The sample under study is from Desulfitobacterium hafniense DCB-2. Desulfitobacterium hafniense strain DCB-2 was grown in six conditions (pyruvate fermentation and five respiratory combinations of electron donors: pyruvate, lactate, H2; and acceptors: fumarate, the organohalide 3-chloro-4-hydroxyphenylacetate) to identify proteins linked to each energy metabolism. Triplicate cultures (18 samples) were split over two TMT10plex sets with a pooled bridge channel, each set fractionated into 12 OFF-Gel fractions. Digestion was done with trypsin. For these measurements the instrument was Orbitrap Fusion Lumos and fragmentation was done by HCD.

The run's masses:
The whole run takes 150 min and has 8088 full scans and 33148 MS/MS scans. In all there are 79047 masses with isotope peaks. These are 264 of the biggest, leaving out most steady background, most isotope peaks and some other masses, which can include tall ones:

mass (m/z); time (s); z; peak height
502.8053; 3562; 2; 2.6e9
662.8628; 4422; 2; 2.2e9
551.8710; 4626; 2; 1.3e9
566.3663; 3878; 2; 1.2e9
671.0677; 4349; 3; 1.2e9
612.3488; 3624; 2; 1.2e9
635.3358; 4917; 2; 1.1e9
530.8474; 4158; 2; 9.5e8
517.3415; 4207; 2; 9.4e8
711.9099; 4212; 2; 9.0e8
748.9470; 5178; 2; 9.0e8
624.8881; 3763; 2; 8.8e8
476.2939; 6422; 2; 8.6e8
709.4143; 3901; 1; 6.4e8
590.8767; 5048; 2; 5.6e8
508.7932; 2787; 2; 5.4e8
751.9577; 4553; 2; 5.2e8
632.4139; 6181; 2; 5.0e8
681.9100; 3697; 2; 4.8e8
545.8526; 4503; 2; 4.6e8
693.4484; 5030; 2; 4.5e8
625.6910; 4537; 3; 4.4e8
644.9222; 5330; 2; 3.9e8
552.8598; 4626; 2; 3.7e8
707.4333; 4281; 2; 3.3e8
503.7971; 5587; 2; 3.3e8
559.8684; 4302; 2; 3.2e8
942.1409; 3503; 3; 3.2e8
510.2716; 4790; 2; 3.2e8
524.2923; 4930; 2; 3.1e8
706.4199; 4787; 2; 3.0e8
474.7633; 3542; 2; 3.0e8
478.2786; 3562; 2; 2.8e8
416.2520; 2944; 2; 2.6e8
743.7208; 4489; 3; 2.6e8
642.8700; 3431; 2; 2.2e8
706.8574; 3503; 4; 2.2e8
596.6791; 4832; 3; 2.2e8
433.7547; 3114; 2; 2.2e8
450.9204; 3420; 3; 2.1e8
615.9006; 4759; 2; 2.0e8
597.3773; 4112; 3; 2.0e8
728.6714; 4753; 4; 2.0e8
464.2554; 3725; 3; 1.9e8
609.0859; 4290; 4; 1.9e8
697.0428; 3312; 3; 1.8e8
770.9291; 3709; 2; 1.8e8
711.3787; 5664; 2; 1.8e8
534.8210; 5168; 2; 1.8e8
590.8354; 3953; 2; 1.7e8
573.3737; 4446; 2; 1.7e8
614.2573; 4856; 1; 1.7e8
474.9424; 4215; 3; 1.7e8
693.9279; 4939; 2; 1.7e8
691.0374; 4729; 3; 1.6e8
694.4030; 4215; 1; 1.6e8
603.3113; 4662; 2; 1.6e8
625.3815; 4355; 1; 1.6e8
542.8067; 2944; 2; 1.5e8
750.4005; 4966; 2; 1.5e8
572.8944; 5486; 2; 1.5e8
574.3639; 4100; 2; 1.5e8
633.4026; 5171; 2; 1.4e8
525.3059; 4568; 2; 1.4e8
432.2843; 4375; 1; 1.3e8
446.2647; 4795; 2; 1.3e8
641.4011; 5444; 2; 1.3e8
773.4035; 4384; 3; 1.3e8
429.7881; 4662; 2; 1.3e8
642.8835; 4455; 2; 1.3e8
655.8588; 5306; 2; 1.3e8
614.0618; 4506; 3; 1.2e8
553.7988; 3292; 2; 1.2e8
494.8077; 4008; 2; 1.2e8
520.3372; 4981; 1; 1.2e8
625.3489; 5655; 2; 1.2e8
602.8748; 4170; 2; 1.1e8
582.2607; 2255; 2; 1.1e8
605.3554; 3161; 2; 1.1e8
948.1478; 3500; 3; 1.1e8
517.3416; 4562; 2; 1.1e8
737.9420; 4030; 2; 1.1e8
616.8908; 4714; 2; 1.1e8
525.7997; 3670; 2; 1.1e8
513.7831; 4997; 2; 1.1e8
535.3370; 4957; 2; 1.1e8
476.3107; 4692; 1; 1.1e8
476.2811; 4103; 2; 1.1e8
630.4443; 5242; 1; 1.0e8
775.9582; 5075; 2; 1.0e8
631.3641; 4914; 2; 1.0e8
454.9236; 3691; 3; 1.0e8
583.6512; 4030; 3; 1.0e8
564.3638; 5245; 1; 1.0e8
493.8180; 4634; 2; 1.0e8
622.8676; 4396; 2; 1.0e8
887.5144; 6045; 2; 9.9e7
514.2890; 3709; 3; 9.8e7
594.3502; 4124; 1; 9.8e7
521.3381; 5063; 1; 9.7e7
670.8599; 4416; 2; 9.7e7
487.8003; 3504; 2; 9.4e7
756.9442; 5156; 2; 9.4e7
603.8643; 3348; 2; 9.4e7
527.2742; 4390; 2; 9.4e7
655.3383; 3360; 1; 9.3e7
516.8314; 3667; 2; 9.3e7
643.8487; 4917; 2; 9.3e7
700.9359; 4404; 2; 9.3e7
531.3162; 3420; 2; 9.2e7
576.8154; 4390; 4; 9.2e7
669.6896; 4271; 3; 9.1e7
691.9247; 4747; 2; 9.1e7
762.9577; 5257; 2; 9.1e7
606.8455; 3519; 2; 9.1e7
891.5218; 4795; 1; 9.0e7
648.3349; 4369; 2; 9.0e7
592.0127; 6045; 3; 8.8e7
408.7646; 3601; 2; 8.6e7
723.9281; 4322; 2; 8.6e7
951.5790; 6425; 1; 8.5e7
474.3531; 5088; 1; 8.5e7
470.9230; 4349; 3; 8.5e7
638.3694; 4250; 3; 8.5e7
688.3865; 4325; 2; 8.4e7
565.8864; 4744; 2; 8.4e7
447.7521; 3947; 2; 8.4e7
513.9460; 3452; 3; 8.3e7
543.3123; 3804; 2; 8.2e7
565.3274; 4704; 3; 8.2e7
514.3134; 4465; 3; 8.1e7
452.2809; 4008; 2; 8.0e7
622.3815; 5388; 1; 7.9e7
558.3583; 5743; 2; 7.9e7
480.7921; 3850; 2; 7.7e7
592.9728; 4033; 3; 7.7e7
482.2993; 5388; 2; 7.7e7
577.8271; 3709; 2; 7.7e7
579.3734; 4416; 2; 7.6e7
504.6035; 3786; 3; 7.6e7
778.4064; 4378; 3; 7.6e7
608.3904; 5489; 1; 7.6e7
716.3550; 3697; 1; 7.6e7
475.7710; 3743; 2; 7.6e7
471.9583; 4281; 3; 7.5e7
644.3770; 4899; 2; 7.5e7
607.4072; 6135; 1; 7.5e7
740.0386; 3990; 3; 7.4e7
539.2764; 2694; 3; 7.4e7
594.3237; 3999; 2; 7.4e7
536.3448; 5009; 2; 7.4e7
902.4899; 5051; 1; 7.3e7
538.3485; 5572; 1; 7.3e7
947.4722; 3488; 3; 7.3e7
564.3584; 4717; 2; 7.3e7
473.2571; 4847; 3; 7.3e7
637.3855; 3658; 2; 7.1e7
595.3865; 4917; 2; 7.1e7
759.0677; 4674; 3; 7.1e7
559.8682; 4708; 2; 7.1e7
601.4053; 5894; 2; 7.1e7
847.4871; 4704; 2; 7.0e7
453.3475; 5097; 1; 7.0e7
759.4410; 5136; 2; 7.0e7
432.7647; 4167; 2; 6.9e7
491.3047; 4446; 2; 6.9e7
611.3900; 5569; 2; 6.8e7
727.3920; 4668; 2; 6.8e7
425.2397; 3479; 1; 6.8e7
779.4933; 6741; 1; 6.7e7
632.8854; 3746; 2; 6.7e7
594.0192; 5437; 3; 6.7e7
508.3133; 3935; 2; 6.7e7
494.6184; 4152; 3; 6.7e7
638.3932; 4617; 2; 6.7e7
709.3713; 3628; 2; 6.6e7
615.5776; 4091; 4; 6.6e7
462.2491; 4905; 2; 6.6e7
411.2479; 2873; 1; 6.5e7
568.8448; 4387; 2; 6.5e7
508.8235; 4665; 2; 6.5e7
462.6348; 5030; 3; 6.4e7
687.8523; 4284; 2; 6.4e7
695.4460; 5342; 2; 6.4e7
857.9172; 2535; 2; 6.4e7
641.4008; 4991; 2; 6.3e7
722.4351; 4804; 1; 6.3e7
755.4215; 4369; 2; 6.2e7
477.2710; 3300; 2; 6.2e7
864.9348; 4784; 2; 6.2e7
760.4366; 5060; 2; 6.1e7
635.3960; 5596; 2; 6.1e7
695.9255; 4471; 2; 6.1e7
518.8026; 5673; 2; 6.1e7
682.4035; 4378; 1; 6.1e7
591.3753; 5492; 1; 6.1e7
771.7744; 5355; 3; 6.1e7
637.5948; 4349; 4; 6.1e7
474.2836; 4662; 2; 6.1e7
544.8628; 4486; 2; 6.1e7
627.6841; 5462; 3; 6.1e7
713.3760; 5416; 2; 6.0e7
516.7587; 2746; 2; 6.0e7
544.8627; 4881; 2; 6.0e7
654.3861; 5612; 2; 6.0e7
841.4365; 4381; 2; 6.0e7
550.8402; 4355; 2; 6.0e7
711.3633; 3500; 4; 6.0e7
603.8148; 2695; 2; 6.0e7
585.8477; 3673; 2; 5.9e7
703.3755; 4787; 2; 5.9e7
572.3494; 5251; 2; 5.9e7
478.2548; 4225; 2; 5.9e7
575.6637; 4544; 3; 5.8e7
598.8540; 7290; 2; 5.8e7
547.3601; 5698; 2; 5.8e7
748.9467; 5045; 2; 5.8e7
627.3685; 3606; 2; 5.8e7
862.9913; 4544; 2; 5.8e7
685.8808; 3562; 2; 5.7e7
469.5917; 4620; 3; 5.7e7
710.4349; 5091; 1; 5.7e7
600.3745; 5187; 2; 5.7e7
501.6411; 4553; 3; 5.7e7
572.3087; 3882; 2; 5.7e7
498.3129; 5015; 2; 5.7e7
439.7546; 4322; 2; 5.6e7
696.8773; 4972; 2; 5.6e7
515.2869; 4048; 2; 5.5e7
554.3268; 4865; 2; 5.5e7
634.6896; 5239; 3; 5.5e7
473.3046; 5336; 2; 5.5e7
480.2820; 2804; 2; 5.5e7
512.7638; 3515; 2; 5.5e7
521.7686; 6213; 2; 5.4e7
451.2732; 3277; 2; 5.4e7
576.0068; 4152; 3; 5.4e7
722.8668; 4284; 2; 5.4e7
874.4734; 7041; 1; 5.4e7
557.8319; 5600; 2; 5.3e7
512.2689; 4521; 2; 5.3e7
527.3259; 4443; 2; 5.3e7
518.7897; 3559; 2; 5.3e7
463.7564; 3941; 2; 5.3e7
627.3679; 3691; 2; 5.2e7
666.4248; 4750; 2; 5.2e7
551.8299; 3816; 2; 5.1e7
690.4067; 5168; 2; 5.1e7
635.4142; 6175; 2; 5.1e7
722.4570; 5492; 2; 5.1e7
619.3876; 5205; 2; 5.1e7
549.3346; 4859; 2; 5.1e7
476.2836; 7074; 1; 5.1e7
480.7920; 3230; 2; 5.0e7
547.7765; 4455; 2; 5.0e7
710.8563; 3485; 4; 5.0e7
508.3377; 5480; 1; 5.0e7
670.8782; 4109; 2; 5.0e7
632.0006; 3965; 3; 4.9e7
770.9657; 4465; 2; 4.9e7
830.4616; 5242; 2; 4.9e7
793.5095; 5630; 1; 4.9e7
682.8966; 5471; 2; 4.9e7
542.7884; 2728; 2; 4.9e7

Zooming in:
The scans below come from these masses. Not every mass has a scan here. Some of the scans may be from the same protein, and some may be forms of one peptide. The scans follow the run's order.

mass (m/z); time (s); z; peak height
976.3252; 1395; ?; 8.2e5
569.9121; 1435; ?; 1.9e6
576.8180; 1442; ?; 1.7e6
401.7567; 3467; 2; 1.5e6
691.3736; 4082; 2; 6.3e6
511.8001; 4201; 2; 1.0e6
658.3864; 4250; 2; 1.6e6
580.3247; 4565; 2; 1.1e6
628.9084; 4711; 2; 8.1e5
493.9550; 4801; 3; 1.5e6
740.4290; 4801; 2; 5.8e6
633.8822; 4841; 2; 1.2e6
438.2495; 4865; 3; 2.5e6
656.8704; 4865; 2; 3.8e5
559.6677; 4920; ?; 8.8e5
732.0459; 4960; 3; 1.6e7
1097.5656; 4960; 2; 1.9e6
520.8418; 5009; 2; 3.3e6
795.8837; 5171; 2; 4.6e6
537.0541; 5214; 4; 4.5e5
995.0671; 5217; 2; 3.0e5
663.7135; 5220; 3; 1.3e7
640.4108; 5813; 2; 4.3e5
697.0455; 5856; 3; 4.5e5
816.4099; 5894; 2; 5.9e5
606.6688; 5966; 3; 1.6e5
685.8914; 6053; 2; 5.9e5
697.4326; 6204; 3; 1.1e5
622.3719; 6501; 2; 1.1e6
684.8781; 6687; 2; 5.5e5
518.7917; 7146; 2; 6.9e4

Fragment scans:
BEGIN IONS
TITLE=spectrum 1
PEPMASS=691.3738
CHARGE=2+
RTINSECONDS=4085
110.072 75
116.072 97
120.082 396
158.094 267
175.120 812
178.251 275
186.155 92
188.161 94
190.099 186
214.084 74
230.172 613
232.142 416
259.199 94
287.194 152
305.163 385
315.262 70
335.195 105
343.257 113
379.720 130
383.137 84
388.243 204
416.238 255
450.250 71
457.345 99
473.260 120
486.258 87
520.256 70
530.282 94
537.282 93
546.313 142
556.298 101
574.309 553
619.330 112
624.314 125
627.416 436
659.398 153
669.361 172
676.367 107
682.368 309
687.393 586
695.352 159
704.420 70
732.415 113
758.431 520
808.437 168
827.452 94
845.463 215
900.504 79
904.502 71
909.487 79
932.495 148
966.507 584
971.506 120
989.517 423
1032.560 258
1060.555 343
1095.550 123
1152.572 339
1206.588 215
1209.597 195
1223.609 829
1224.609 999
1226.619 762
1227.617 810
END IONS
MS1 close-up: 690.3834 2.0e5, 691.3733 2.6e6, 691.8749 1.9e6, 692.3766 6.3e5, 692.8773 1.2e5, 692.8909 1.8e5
Candidate peptides:
* [TMT6plex]-GEGTLASSGAFR - 99%
Peaks accounted for:
120.082	immonium F
158.094	y1-17
175.120	y1
230.172	whole tag
259.199	a1
287.194	b1
305.163	y2-17
388.243	a2
416.238	b2
450.250	y4
473.260	b3
520.256	y5-17
537.282	y5
546.313	a4
556.298	b4-18
574.309	b4
624.314	y6
659.398	a5
682.368	precursor-18^2
687.393	b5
695.352	y7
758.431	b6
808.437	y8
827.452	b7-18
845.463	b7
904.502	a8
909.487	y9
932.495	b8
966.507	y10
971.506	b9-18
989.517	b9
1032.560	a10
1060.555	b10
1095.550	y11

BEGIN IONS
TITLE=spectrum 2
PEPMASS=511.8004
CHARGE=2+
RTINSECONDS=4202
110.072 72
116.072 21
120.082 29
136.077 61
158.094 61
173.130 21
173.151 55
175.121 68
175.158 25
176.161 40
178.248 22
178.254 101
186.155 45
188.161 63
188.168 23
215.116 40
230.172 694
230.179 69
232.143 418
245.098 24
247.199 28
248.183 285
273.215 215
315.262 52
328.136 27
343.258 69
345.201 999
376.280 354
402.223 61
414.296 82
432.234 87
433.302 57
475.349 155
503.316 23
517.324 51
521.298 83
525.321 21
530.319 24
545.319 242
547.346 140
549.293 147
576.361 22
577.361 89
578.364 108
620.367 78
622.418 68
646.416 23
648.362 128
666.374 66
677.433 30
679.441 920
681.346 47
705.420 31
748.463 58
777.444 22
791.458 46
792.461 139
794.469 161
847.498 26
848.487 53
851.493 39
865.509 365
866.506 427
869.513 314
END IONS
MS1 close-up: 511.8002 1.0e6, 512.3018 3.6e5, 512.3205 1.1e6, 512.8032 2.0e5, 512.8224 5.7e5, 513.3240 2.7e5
Candidate peptides:
* [TMT6plex]-LAYVDGR - 60%
* anything else - 40%
Peaks accounted for:
136.077	immonium Y
158.094	y1-17
175.121	y1
215.116	y2-17
230.172	whole tag
232.143	y2
315.262	a1
343.258	b1
414.296	b2
577.361	b3
791.458	b5
848.487	b6

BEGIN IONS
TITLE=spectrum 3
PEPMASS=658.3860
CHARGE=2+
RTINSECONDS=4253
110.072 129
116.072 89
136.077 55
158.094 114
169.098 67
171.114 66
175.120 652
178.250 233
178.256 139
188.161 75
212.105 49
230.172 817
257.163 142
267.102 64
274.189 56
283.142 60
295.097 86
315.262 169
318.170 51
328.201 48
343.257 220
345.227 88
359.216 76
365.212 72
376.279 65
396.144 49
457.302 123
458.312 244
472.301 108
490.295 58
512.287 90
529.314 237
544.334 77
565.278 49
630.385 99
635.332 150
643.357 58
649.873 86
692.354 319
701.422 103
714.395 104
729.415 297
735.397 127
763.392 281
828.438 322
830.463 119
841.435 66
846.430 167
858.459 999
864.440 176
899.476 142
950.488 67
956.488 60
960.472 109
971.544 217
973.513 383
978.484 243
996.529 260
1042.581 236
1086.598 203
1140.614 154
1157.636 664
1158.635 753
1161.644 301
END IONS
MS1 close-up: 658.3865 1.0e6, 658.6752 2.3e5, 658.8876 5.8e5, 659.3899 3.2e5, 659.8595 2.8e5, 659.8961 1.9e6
Candidate peptides:
* [TMT6plex]-LNSNAEIAVR - 99%
Peaks accounted for:
158.094	y1-17
175.120	y1
230.172	whole tag
257.163	y2-17
274.189	y2
315.262	a1
328.201	y3-17
343.257	b1
345.227	y3
457.302	b2
458.312	y4
544.334	b3
649.873	precursor-17^2
701.422	a5
729.415	b5
830.463	a6
841.435	b6-17
858.459	b6
956.488	y9-17
971.544	b7
973.513	y9
1042.581	b8

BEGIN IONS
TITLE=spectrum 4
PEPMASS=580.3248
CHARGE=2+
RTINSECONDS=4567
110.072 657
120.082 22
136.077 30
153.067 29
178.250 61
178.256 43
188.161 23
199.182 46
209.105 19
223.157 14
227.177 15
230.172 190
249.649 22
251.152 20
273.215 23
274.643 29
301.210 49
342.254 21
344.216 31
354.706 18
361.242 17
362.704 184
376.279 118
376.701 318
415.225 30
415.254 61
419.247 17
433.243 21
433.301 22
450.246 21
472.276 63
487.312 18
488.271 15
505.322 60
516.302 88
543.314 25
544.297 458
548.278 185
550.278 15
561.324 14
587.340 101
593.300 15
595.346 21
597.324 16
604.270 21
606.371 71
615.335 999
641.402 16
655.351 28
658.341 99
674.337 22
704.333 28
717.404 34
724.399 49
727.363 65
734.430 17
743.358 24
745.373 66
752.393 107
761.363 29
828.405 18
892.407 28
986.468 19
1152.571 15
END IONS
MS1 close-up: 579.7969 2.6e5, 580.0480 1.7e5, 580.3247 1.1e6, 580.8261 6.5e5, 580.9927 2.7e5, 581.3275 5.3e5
Candidate peptides:
* [TMT6plex]-ANEAHLLY - 90%
Peaks accounted for:
110.072	immonium H
136.077	immonium Y
199.182	internal-LL-28
209.105	internal-AH
223.157	internal-HL-28
227.177	internal-LL
230.172	whole tag
251.152	internal-HL
273.215	a1
301.210	b1
376.701	b5^2
415.254	b2
433.243	b6^2
516.302	a3
544.297	b3
587.340	a4
597.324	b4-18
615.335	b4
724.399	a5
752.393	b5

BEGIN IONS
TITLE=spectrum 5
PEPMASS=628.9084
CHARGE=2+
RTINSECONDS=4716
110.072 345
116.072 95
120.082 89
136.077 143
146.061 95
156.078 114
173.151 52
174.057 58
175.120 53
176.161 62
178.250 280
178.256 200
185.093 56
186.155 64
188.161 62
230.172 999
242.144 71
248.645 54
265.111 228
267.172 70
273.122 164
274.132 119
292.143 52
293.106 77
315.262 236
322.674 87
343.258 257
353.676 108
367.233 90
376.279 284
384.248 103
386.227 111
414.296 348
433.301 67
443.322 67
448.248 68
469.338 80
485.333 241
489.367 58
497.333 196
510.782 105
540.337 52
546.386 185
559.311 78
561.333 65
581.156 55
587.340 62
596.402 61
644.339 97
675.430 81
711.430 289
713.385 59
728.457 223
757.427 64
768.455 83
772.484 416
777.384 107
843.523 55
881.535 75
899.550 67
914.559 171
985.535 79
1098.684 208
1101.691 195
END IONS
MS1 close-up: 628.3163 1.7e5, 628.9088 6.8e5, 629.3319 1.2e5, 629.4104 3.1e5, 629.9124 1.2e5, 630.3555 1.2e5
Candidate peptides:
* [TMT6plex]-IAAPEGIK[TMT6plex] - 50%
* [TMT6plex]-LAAPEGIK[TMT6plex] - 50%
The I/L forms fit the peaks equally well.
Peaks accounted for (top candidate):
230.172	whole tag
315.262	a1
343.258	b1
376.279	y1
414.296	b2
485.333	b3
489.367	y2
546.386	y3
675.430	y4
711.430	b5
768.455	b6
772.484	y5
843.523	y6
881.535	b7
914.559	y7

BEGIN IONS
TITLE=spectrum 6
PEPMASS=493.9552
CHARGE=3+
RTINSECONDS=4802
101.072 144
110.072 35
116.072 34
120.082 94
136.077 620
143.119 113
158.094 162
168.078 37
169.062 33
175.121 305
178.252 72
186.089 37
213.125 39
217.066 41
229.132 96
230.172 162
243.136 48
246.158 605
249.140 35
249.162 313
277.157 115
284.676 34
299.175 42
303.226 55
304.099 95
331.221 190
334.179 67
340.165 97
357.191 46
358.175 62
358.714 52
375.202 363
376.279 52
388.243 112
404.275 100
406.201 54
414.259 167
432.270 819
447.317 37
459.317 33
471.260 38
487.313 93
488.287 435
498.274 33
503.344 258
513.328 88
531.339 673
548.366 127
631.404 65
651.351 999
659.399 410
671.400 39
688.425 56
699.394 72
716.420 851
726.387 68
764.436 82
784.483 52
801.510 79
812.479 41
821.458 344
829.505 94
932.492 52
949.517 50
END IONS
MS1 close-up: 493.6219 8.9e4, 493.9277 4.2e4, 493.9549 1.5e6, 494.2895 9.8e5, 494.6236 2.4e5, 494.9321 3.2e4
Candidate peptides:
* [TMT6plex]-TTVQGIYIEAR - 99%
Peaks accounted for:
101.072	immonium Q
136.077	immonium Y
158.094	y1-17
175.121	y1
186.089	internal-QG
229.132	y2-17
230.172	whole tag
243.136	internal-IE
246.158	y2
249.162	internal-IY-28
277.157	internal-IY
299.175	internal-QGI
303.226	a1
331.221	b1
334.179	internal-GIY
357.191	y3-18
358.175	y3-17
375.202	y3
404.275	a2
406.201	internal-YIE
414.259	b2-18
432.270	b2
471.260	y4-17
488.287	y4
503.344	a3
513.328	b3-18
531.339	b3
631.404	a4
651.351	y5
659.399	b4
688.425	a5
699.394	b5-17
716.420	b5
764.436	y6
801.510	a6
812.479	b6-17
821.458	y7
829.505	b6
932.492	y8-17
949.517	y8

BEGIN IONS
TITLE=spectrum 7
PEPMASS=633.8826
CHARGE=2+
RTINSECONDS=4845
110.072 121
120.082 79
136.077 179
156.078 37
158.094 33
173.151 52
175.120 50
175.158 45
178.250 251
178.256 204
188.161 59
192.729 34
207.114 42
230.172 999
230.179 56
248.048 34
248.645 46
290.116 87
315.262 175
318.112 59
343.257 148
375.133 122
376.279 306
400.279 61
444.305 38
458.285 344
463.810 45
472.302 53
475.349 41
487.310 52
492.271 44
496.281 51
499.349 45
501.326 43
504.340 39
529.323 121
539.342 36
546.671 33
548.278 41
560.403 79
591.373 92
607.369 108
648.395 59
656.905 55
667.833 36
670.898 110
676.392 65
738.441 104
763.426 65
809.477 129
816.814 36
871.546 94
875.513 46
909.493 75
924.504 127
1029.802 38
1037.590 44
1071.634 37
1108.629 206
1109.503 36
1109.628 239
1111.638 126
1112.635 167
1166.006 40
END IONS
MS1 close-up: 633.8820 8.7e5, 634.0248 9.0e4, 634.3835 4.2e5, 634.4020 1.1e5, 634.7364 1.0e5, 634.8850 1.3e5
Candidate peptides:
* [TMT6plex]-IDAFSQK[TMT6plex] - 99%
Peaks accounted for:
120.082	immonium F
230.172	whole tag
315.262	a1
343.257	b1
376.279	y1
458.285	b2
487.310	y2-17
501.326	a3
504.340	y2
529.323	b3
591.373	y3
648.395	a4
676.392	b4
738.441	y4
763.426	b5
809.477	y5
924.504	y6

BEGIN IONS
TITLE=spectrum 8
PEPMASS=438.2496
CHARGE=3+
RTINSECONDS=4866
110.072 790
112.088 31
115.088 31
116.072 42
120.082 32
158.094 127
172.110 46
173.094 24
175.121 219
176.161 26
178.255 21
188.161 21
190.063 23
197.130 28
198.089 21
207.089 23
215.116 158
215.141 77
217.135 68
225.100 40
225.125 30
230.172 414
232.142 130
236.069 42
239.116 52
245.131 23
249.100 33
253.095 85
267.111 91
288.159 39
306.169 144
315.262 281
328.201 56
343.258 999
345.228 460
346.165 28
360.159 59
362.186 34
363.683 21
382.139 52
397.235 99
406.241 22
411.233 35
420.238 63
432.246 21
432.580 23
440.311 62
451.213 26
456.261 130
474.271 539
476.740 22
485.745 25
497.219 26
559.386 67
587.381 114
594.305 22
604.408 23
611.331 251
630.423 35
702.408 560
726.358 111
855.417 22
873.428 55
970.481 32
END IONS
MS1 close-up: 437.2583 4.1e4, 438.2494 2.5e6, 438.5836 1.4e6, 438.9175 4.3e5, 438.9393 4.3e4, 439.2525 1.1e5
Candidate peptides:
* [TMT6plex]-LPFDHELGR - 99%
Peaks accounted for:
110.072	immonium H
112.088	immonium R-17
120.082	immonium F
158.094	y1-17
175.121	y1
215.116	y2-17
217.135	internal-PF-28
225.100	internal-DH-28
230.172	whole tag
232.142	y2
239.116	internal-HE-28
245.131	internal-PF
249.100	internal-HE-18
253.095	internal-DH
267.111	internal-HE
306.169	y5^2
315.262	a1
328.201	y3-17
343.258	b1
345.228	y3
360.159	internal-PFD
363.683	y6^2
382.139	internal-DHE
411.233	b5-18^2
420.238	b5^2
432.246	precursor-18^3
432.580	precursor-18^3 isotope
440.311	b2
456.261	y4-18
474.271	y4
476.740	y8-18^2
485.745	y8^2
497.219	internal-PFDH
559.386	a3
587.381	b3
594.305	y5-17
611.331	y5
702.408	b4
726.358	y6
855.417	y7-18
873.428	y7
970.481	y8

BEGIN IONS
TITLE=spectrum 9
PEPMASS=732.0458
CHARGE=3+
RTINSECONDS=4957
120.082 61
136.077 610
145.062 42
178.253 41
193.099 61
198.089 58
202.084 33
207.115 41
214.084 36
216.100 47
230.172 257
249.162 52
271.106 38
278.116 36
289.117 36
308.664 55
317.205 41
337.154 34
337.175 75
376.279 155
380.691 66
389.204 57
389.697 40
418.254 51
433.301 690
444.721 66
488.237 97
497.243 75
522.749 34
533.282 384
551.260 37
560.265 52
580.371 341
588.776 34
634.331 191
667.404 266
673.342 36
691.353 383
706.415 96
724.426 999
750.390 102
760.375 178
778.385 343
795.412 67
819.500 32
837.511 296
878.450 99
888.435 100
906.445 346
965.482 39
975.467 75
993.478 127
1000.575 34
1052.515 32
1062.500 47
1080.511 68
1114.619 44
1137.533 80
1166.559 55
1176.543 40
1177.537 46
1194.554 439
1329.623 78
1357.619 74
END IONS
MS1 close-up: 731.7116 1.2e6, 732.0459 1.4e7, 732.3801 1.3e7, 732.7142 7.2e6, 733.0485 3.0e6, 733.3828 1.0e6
Candidate peptides:
* [TMT6plex]-STDTGSQSSGGYLGSFGK[TMT6plex] - 99%
Peaks accounted for:
120.082	immonium F
136.077	immonium Y
145.062	internal-GS
198.089	internal-SQ-18
202.084	internal-SGG
216.100	internal-SQ
230.172	whole tag
278.116	internal-GGY
289.117	internal-SSGG
317.205	b1
376.279	y1
418.254	b2
433.301	y2
533.282	b3
580.371	y3
634.331	b4
667.404	y4
673.342	b5-18
691.353	b5
706.415	y5-18
724.426	y5
750.390	a6
760.375	b6-18
778.385	b6
819.500	y6-18
837.511	y6
878.450	a7
888.435	b7-18
906.445	b7
965.482	a8
975.467	b8-18
993.478	b8
1000.575	y7
1052.515	a9
1062.500	b9-18
1080.511	b9
1114.619	y9
1137.533	b10
1166.559	a11
1176.543	b11-18
1177.537	b11-17
1194.554	b11
1329.623	a12
1357.619	b12

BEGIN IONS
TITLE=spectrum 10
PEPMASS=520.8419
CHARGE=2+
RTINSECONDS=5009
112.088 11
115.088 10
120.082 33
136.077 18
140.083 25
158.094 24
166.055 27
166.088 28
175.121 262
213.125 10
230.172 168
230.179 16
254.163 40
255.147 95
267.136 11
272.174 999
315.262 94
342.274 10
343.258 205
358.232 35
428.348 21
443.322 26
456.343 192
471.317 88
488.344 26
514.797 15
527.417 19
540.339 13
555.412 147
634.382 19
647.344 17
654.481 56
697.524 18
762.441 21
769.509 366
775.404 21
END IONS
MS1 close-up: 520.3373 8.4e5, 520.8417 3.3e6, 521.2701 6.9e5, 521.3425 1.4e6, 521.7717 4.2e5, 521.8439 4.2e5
Candidate peptides:
* [TMT6plex]-IIVVDPR - 90%
* [TMT6plex]-LIVVDPR - 5%
The I/L forms fit the peaks equally well.
Peaks accounted for (top candidate):
112.088	immonium R-17
158.094	y1-17
175.121	y1
230.172	whole tag
254.163	y2-18
255.147	y2-17
272.174	y2
315.262	a1
343.258	b1
428.348	a2
456.343	b2
527.417	a3
555.412	b3
654.481	b4
769.509	b5

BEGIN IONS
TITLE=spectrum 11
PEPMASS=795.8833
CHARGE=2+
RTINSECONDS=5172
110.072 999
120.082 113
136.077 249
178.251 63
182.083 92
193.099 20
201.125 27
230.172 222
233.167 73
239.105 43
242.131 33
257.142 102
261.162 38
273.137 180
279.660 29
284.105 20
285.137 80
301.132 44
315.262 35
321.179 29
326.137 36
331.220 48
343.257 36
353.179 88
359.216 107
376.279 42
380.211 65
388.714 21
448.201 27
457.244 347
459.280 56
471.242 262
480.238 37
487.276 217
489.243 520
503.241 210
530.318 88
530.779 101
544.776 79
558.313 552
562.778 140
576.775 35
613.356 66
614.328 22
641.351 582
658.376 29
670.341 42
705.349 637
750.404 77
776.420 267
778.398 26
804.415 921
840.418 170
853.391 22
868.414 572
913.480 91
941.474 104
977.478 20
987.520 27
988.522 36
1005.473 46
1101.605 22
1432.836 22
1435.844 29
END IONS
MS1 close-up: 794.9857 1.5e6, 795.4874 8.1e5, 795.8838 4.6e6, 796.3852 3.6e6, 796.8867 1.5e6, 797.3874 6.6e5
Candidate peptides:
* [TMT6plex]-EQAM[Oxidation]YHFLSGY - 99%
Peaks accounted for:
110.072	immonium H
120.082	immonium F
136.077	immonium Y
182.083	y1
201.125	internal-LS
230.172	whole tag
233.167	internal-FL-28
239.105	y2
257.142	internal-HF-28
261.162	internal-FL
273.137	internal-YH-28
285.137	internal-HF
301.132	internal-YH
326.137	y3
331.220	a1
359.216	b1
448.201	internal-YHF
459.280	a2
487.276	b2
503.241	b6^2
530.318	a3
558.313	b3
576.775	b7^2
641.351	b4-64
705.349	b4
804.415	b5-64
840.418	a5
868.414	b5
941.474	b6-64
977.478	a6
1005.473	b6

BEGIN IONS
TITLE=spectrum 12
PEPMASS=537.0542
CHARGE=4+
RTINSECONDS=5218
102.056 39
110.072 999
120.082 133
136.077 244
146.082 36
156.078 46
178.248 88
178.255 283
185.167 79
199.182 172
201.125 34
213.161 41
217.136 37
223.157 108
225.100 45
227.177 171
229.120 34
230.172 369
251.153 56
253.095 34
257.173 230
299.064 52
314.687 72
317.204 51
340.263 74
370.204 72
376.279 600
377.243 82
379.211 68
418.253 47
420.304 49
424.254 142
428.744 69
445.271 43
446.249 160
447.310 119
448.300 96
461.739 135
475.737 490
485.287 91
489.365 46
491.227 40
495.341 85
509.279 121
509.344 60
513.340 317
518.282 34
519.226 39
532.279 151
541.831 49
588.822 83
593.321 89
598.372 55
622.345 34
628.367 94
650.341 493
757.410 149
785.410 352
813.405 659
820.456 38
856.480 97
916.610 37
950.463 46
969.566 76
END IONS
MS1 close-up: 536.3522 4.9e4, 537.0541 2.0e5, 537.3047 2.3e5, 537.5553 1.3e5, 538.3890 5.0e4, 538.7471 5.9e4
Candidate peptides:
* [TMT6plex]-SEFGYHIILVEDHK[TMT6plex] - 99%
Peaks accounted for:
102.056	immonium E
110.072	immonium H
120.082	immonium F
136.077	immonium Y
185.167	internal-LV-28
199.182	internal-II-28
201.125	internal-VE-28
213.161	internal-LV
223.157	internal-HI-28
225.100	internal-DH-28
227.177	internal-II
229.120	internal-VE
230.172	whole tag
251.153	internal-HI
253.095	internal-DH
257.173	y2^2
314.687	y3^2
317.204	b1
340.263	internal-IIL
370.204	y4-18^2
376.279	y1
379.211	y4^2
418.253	a2
428.744	y5^2
446.249	b2
475.737	b6^2
485.287	y6^2
513.340	y2
532.279	b7^2
541.831	y7^2
588.822	b8^2
593.321	b3
598.372	y8^2
622.345	a4
628.367	y3
650.341	b4
757.410	y4
785.410	a5
813.405	b5
856.480	y5
950.463	b6
969.566	y6

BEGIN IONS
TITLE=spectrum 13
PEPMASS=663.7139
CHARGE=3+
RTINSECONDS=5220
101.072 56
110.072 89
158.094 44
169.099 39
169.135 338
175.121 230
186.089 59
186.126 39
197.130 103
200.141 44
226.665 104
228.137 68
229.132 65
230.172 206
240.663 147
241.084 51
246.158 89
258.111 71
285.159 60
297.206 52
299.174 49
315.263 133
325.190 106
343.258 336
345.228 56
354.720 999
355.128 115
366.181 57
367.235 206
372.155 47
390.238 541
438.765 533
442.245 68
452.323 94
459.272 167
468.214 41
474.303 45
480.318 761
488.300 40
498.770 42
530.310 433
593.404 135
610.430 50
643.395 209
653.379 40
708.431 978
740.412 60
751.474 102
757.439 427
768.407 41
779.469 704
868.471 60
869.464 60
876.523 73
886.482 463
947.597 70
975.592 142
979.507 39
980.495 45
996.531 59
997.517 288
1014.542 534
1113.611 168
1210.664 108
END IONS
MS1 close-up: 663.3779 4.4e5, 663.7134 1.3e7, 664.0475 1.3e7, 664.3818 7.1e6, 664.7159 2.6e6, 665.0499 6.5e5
Candidate peptides:
* [TMT6plex]-IHLDAPVQENLANVAR - 99%
Peaks accounted for:
101.072	immonium Q
110.072	immonium H
158.094	y1-17
169.099	internal-AP
169.135	internal-PV-28
175.121	y1
186.089	internal-AN
197.130	internal-PV
200.141	internal-VQ-28
228.137	internal-VQ
229.132	y2-17
230.172	whole tag
240.663	b2^2
246.158	y2
258.111	internal-QE
285.159	internal-ANV
297.206	b3^2
299.174	internal-NLA
315.263	a1
325.190	internal-PVQ
343.258	b1
345.228	y3
354.720	b4^2
366.181	internal-HLD
372.155	internal-QEN
390.238	b5^2
438.765	b6^2
442.245	y4-17
452.323	a2
459.272	y4
480.318	b2
488.300	b7^2
498.770	y9-18^2
530.310	y5
593.404	b3
643.395	y6
708.431	b4
740.412	y7-17
751.474	a5
757.439	y7
779.469	b5
868.471	y8-18
869.464	y8-17
876.523	b6
886.482	y8
947.597	a7
975.592	b7
996.531	y9-18
997.517	y9-17
1014.542	y9
1113.611	y10
1210.664	y11

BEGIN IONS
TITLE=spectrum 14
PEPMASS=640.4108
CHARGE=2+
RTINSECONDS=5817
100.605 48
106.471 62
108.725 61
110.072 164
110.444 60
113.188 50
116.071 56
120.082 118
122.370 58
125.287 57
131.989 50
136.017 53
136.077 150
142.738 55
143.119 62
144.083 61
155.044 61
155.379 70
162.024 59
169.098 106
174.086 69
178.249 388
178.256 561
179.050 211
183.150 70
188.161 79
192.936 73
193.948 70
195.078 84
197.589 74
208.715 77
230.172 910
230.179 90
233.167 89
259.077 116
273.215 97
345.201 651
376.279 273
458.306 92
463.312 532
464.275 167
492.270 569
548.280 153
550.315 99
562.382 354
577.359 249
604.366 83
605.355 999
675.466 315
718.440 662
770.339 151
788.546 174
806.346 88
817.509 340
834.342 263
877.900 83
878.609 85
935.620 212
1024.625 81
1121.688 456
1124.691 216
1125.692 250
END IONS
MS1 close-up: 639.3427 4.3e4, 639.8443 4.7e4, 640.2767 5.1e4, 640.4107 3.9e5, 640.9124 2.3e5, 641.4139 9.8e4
Candidate peptides:
* [TMT6plex]-DFLIVSK[TMT6plex] - 99%
Peaks accounted for:
120.082	immonium F
230.172	whole tag
345.201	b1
376.279	y1
463.312	y2
464.275	a2
492.270	b2
562.382	y3
577.359	a3
605.355	b3
675.466	y4
718.440	b4
788.546	y5
817.509	b5
935.620	y6

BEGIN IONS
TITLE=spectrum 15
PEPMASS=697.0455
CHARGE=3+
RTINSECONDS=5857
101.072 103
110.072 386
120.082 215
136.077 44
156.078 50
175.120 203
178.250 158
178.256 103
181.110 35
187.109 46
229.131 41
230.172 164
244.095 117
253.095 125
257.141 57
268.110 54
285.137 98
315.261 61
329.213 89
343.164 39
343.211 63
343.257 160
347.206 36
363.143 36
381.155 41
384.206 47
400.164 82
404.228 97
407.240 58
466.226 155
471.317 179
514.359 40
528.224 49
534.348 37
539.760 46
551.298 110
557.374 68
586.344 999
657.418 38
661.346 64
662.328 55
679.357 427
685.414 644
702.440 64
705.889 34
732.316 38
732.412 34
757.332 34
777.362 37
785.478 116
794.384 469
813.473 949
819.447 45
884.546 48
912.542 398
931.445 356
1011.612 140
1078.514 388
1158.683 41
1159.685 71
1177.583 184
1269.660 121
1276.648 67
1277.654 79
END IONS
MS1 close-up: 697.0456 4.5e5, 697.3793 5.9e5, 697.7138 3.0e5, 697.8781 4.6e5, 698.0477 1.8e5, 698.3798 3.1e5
Candidate peptides:
* [TMT6plex]-LQDVQVVFHDQFGTAR - 99%
Peaks accounted for:
101.072	immonium Q
110.072	immonium H
120.082	immonium F
175.120	y1
229.131	y2-17
230.172	whole tag
244.095	internal-QD
253.095	internal-HD
257.141	internal-FH-28
285.137	internal-FH
315.261	a1
343.164	internal-QDV
343.257	b1
347.206	y3
381.155	internal-HDQ
384.206	internal-VFH
400.164	internal-FHD
404.228	y4
466.226	y8^2
471.317	b2
528.224	internal-FHDQ
539.760	y9^2
551.298	y5
586.344	b3
657.418	a4
661.346	y6-18
662.328	y6-17
679.357	y6
685.414	b4
705.889	b10^2
777.362	y7-17
785.478	a5
794.384	y7
813.473	b5
884.546	a6
912.542	b6
931.445	y8
1011.612	b7
1078.514	y9
1158.683	b8
1177.583	y10
1276.648	y11
1277.654	y11 isotope

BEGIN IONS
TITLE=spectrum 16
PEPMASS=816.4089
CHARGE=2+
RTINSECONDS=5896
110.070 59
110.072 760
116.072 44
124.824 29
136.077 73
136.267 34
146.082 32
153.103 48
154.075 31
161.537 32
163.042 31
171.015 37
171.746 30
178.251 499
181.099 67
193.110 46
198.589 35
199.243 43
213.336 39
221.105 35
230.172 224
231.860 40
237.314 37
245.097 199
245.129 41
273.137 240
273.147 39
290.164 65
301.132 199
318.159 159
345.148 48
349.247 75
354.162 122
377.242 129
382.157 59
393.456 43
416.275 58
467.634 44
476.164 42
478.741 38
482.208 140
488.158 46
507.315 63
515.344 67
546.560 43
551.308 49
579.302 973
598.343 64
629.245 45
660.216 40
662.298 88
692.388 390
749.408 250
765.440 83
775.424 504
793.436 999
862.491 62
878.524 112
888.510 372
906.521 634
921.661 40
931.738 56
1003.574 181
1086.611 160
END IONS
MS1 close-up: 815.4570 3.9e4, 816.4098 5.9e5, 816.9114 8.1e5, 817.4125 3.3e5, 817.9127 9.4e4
Candidate peptides:
* [TMT6plex]-FSDITIPM[Oxidation]HYY - 99%
Peaks accounted for:
110.072	immonium H
136.077	immonium Y
230.172	whole tag
245.097	internal-PM[Oxidation]
273.137	internal-HY-28
301.132	internal-HY
345.148	y2
349.247	a1
377.242	b1
382.157	internal-PM[Oxidation]H
482.208	y3
551.308	a3
579.302	b3
629.245	y4
662.298	y5-64
692.388	b4
765.440	a5
775.424	b5-18
793.436	b5
878.524	a6
888.510	b6-18
906.521	b6
1003.574	b7
1086.611	b8-64

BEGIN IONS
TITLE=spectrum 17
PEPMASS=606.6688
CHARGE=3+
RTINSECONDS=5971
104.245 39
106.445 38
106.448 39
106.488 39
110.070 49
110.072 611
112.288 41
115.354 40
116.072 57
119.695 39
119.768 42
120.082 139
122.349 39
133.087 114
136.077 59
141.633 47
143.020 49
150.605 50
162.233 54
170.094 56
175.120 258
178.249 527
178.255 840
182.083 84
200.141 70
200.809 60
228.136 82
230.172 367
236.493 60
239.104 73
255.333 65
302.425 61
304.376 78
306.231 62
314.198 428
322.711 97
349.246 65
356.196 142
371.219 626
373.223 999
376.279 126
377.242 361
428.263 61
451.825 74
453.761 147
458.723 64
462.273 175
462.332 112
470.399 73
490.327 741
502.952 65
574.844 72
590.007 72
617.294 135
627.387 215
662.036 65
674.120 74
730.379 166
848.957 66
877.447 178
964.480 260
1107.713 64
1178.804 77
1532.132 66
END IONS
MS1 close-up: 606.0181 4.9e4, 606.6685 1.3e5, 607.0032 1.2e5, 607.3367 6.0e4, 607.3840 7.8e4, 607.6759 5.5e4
Candidate peptides:
* [TMT6plex]-FLHNLSFIEDPTR - 99%
Peaks accounted for:
110.072	immonium H
120.082	immonium F
175.120	y1
200.141	internal-NL-28
228.136	internal-NL
230.172	whole tag
314.198	b3^2
349.246	a1
356.196	y3-17
371.219	b4^2
373.223	y3
377.242	b1
462.273	b6-18^2
462.332	a2
490.327	b2
617.294	y5
627.387	b3
730.379	y6
877.447	y7
964.480	y8

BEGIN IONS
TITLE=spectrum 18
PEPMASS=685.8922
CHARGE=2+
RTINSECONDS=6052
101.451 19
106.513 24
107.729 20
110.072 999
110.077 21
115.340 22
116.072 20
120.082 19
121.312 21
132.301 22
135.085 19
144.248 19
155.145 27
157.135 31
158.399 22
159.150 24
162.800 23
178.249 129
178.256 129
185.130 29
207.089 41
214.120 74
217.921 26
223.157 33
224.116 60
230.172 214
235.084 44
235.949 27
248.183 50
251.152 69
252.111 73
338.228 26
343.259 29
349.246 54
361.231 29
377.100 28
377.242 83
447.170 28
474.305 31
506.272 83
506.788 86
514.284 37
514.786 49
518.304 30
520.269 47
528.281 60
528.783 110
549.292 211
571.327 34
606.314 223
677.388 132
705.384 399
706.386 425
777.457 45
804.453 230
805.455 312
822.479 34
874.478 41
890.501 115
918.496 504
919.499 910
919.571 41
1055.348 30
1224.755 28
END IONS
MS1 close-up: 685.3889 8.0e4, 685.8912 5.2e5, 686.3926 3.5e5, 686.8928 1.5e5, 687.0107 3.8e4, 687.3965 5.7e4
Candidate peptides:
* [TMT6plex]-FGDGVVNHLAL - 98%
Peaks accounted for:
110.072	immonium H
120.082	immonium F
185.130	y2-18
214.120	internal-VN
223.157	internal-HL-28
224.116	internal-NH-28
230.172	whole tag
251.152	internal-HL
252.111	internal-NH
349.246	a1
377.242	b1
528.281	b8^2
549.292	b3
606.314	b4
677.388	a5
705.384	b5
804.453	b6
890.501	a7
918.496	b7

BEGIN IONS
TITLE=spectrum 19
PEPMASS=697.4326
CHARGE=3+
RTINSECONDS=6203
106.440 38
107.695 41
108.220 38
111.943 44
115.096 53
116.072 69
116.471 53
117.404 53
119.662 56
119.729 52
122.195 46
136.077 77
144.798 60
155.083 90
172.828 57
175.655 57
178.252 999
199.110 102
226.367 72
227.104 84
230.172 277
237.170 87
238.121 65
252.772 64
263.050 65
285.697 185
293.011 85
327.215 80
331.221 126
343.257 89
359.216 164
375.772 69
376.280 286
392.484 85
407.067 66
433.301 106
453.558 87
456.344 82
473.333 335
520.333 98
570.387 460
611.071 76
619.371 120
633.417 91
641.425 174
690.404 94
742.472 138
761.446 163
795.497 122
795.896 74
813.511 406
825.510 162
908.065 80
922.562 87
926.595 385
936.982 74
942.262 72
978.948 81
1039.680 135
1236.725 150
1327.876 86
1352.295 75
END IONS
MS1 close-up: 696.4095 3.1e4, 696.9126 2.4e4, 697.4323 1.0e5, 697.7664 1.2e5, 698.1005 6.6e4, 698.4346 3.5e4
Candidate peptides:
* [TMT6plex]-LIGQTALLPEPGTPPK[TMT6plex] - 99%
Peaks accounted for:
230.172	whole tag
237.170	y2^2
285.697	y3^2
327.215	y4-18^2
343.257	b1
376.280	y1
456.344	b2
473.333	y2
570.387	y3
641.425	b4
742.472	b5
795.497	b6-18
813.511	b6
825.510	y6
926.595	b7
1039.680	b8

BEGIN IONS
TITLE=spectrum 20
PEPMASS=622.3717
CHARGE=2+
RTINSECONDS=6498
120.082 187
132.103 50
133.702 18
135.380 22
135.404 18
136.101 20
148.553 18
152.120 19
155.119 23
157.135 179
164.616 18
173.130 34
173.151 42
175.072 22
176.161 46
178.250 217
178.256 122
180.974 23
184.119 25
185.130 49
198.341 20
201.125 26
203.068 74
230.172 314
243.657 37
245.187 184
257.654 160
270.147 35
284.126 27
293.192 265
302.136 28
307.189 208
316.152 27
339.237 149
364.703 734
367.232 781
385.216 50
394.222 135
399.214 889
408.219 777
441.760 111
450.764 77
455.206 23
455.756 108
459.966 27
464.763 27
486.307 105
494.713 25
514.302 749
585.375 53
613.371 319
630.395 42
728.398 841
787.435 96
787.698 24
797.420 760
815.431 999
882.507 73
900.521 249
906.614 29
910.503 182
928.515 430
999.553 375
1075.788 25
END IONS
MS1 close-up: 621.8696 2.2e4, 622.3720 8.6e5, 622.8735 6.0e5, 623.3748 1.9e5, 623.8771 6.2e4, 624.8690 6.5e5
Candidate peptides:
* [TMT6plex]-HFVDSLALL - 99%
Peaks accounted for:
120.082	immonium F
132.103	y1
157.135	internal-LA-28
173.130	internal-SL-28
175.072	internal-DS-28
185.130	internal-LA
201.125	internal-SL
203.068	internal-DS
230.172	whole tag
245.187	y2
284.126	internal-VDS-18
302.136	internal-VDS
316.152	internal-DSL
339.237	a1
364.703	b4^2
367.232	b1
399.214	b5-18^2
408.219	b5^2
455.756	b6-18^2
464.763	b6^2
486.307	a2
514.302	b2
585.375	a3
613.371	b3
728.398	b4
787.435	a5
797.420	b5-18
815.431	b5
900.521	a6
910.503	b6-18
928.515	b6
999.553	b7

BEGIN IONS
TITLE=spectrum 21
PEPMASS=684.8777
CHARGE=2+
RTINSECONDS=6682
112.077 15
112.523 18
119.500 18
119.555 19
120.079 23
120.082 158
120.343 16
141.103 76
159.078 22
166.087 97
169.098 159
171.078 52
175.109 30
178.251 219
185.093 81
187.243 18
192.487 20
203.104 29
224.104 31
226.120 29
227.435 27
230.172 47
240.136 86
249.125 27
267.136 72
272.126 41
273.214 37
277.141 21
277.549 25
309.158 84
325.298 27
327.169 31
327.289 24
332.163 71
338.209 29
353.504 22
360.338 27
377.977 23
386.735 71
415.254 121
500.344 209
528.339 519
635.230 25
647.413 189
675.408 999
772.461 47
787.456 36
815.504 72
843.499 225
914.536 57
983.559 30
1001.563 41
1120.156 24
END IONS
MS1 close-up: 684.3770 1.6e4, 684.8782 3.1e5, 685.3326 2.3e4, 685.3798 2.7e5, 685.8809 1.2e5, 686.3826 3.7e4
Candidate peptides:
* [TMT6plex]-AGGLFPAASTTF - 99%
Peaks accounted for:
120.082	immonium F
141.103	internal-PA-28
159.078	internal-AS
166.087	y1
169.098	internal-PA
175.109	internal-TT-28
185.093	internal-TT-18
203.104	internal-TT
230.172	whole tag
240.136	internal-PAA
249.125	y2-18
267.136	y2
273.214	a1
327.169	internal-PAAS
415.254	b3
500.344	a4
528.339	b4
647.413	a5
675.408	b5
772.461	b6
815.504	a7
843.499	b7
914.536	b8
983.559	b9-18
1001.563	b9

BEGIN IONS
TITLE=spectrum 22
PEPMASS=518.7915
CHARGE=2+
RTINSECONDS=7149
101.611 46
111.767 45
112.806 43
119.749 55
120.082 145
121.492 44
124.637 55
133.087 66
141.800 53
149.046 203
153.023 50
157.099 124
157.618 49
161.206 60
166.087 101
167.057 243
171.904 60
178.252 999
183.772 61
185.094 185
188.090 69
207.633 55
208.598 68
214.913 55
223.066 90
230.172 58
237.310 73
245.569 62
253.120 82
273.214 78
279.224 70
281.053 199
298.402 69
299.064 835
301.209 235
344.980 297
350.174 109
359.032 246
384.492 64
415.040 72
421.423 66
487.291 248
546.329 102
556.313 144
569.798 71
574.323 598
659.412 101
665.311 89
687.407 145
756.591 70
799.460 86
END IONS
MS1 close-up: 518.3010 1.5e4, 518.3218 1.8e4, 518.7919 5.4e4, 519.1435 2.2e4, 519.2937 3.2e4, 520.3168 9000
Candidate peptides:
* [TMT6plex]-AWSLPSF - 99%
Peaks accounted for:
120.082	immonium F
166.087	y1
230.172	whole tag
253.120	y2
273.214	a1
301.209	b1
350.174	y3
487.291	b2
546.329	a3
556.313	b3-18
574.323	b3
659.412	a4
687.407	b4

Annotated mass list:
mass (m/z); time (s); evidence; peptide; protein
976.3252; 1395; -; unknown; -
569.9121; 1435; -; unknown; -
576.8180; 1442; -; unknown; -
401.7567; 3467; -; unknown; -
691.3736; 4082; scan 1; [TMT6plex]-GEGTLASSGAFR; pckA
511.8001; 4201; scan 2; [TMT6plex]-LAYVDGR (uncertain); Gamma-glutamyltransferase (B8FS95), if the peptide is right
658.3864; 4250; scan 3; [TMT6plex]-LNSNAEIAVR; 4Fe-4S ferredoxin iron-sulfur binding domain protein (B8FRA8)
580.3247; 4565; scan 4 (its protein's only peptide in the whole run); [TMT6plex]-ANEAHLLY; rqcP (rests on one peptide)
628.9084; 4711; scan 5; [TMT6plex]-IAAPEGIK[TMT6plex] (I or L uncertain); upp
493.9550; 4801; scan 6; [TMT6plex]-TTVQGIYIEAR; Dhaf_1981 (or a close relative)
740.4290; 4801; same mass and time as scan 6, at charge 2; [TMT6plex]-TTVQGIYIEAR; Dhaf_1981 (or a close relative)
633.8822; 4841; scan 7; [TMT6plex]-IDAFSQK[TMT6plex]; Gamma-glutamyltransferase (B8FS95)
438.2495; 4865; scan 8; [TMT6plex]-LPFDHELGR; 4Fe-4S ferredoxin iron-sulfur binding domain protein (B8FRA8)
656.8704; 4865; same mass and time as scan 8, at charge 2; [TMT6plex]-LPFDHELGR; 4Fe-4S ferredoxin iron-sulfur binding domain protein (B8FRA8)
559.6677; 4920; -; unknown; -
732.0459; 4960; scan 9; [TMT6plex]-STDTGSQSSGGYLGSFGK[TMT6plex]; peptidylprolyl isomerase (B8FZB8)
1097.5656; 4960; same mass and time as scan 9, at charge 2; [TMT6plex]-STDTGSQSSGGYLGSFGK[TMT6plex]; peptidylprolyl isomerase (B8FZB8)
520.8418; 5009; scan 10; [TMT6plex]-IIVVDPR; Formate dehydrogenase (B8FP36)
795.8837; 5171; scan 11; [TMT6plex]-EQAM[Oxidation]YHFLSGY; pckA
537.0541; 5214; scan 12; [TMT6plex]-SEFGYHIILVEDHK[TMT6plex]; peptidylprolyl isomerase (B8FZB8)
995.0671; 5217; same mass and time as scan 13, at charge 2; [TMT6plex]-IHLDAPVQENLANVAR; Fructose-1,6-bisphosphatase (B8FZ80)
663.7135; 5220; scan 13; [TMT6plex]-IHLDAPVQENLANVAR; Fructose-1,6-bisphosphatase (B8FZ80)
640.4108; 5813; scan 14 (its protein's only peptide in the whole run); [TMT6plex]-DFLIVSK[TMT6plex]; DSY2247 (rests on one peptide)
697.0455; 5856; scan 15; [TMT6plex]-LQDVQVVFHDQFGTAR; Polynucleotide adenylyltransferase region (B8FPL4)
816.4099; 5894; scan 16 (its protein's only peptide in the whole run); [TMT6plex]-FSDITIPM[Oxidation]HYY; Transcriptional regulator, LysR family (B8FQH9) (rests on one peptide)
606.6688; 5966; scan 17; [TMT6plex]-FLHNLSFIEDPTR; Polynucleotide adenylyltransferase region (B8FPL4)
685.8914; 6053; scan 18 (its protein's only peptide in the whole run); [TMT6plex]-FGDGVVNHLAL; Glyoxalase/bleomycin resistance protein/dioxygenase (B8G272) (rests on one peptide)
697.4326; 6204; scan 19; [TMT6plex]-LIGQTALLPEPGTPPK[TMT6plex]; Gamma-glutamyltransferase (B8FS95)
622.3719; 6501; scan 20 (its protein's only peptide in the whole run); [TMT6plex]-HFVDSLALL; rsmG (rests on one peptide)
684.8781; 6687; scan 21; [TMT6plex]-AGGLFPAASTTF; Formate dehydrogenase (B8FP36)
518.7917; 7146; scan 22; [TMT6plex]-AWSLPSF; Cell divisionFtsK/SpoIIIE (B8FYQ4)

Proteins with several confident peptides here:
- Scans 1 and 11: 2 peptides of Phosphoenolpyruvate carboxykinase (ATP) (pckA, B8FZX0). These scans cover residues 22-33 and 348-358 of its 513 residues.
- Scans 3 and 8: 2 peptides of 4Fe-4S ferredoxin iron-sulfur binding domain protein (Dhaf_1983, B8FRA8). These scans cover residues 245-263 of its 291 residues.
- Scans 7 and 19: 2 peptides of Gamma-glutamyltransferase (Dhaf_3867, B8FS95). These scans cover residues 225-231 and 337-352 of its 535 residues. Scan 2 may belong here too.
- Scans 9 and 12: 2 peptides of peptidylprolyl isomerase (Dhaf_0132, B8FZB8). These scans cover residues 207-224 and 250-263 of its 315 residues.
- Scans 10 and 21: 2 peptides of Formate dehydrogenase (Dhaf_1509, B8FP36). These scans cover residues 227-233 and 357-368 of its 732 residues.
- Scans 15 and 17: 2 peptides of Polynucleotide adenylyltransferase region (Dhaf_3428, B8FPL4). These scans cover residues 512-527 and 603-615 of its 873 residues.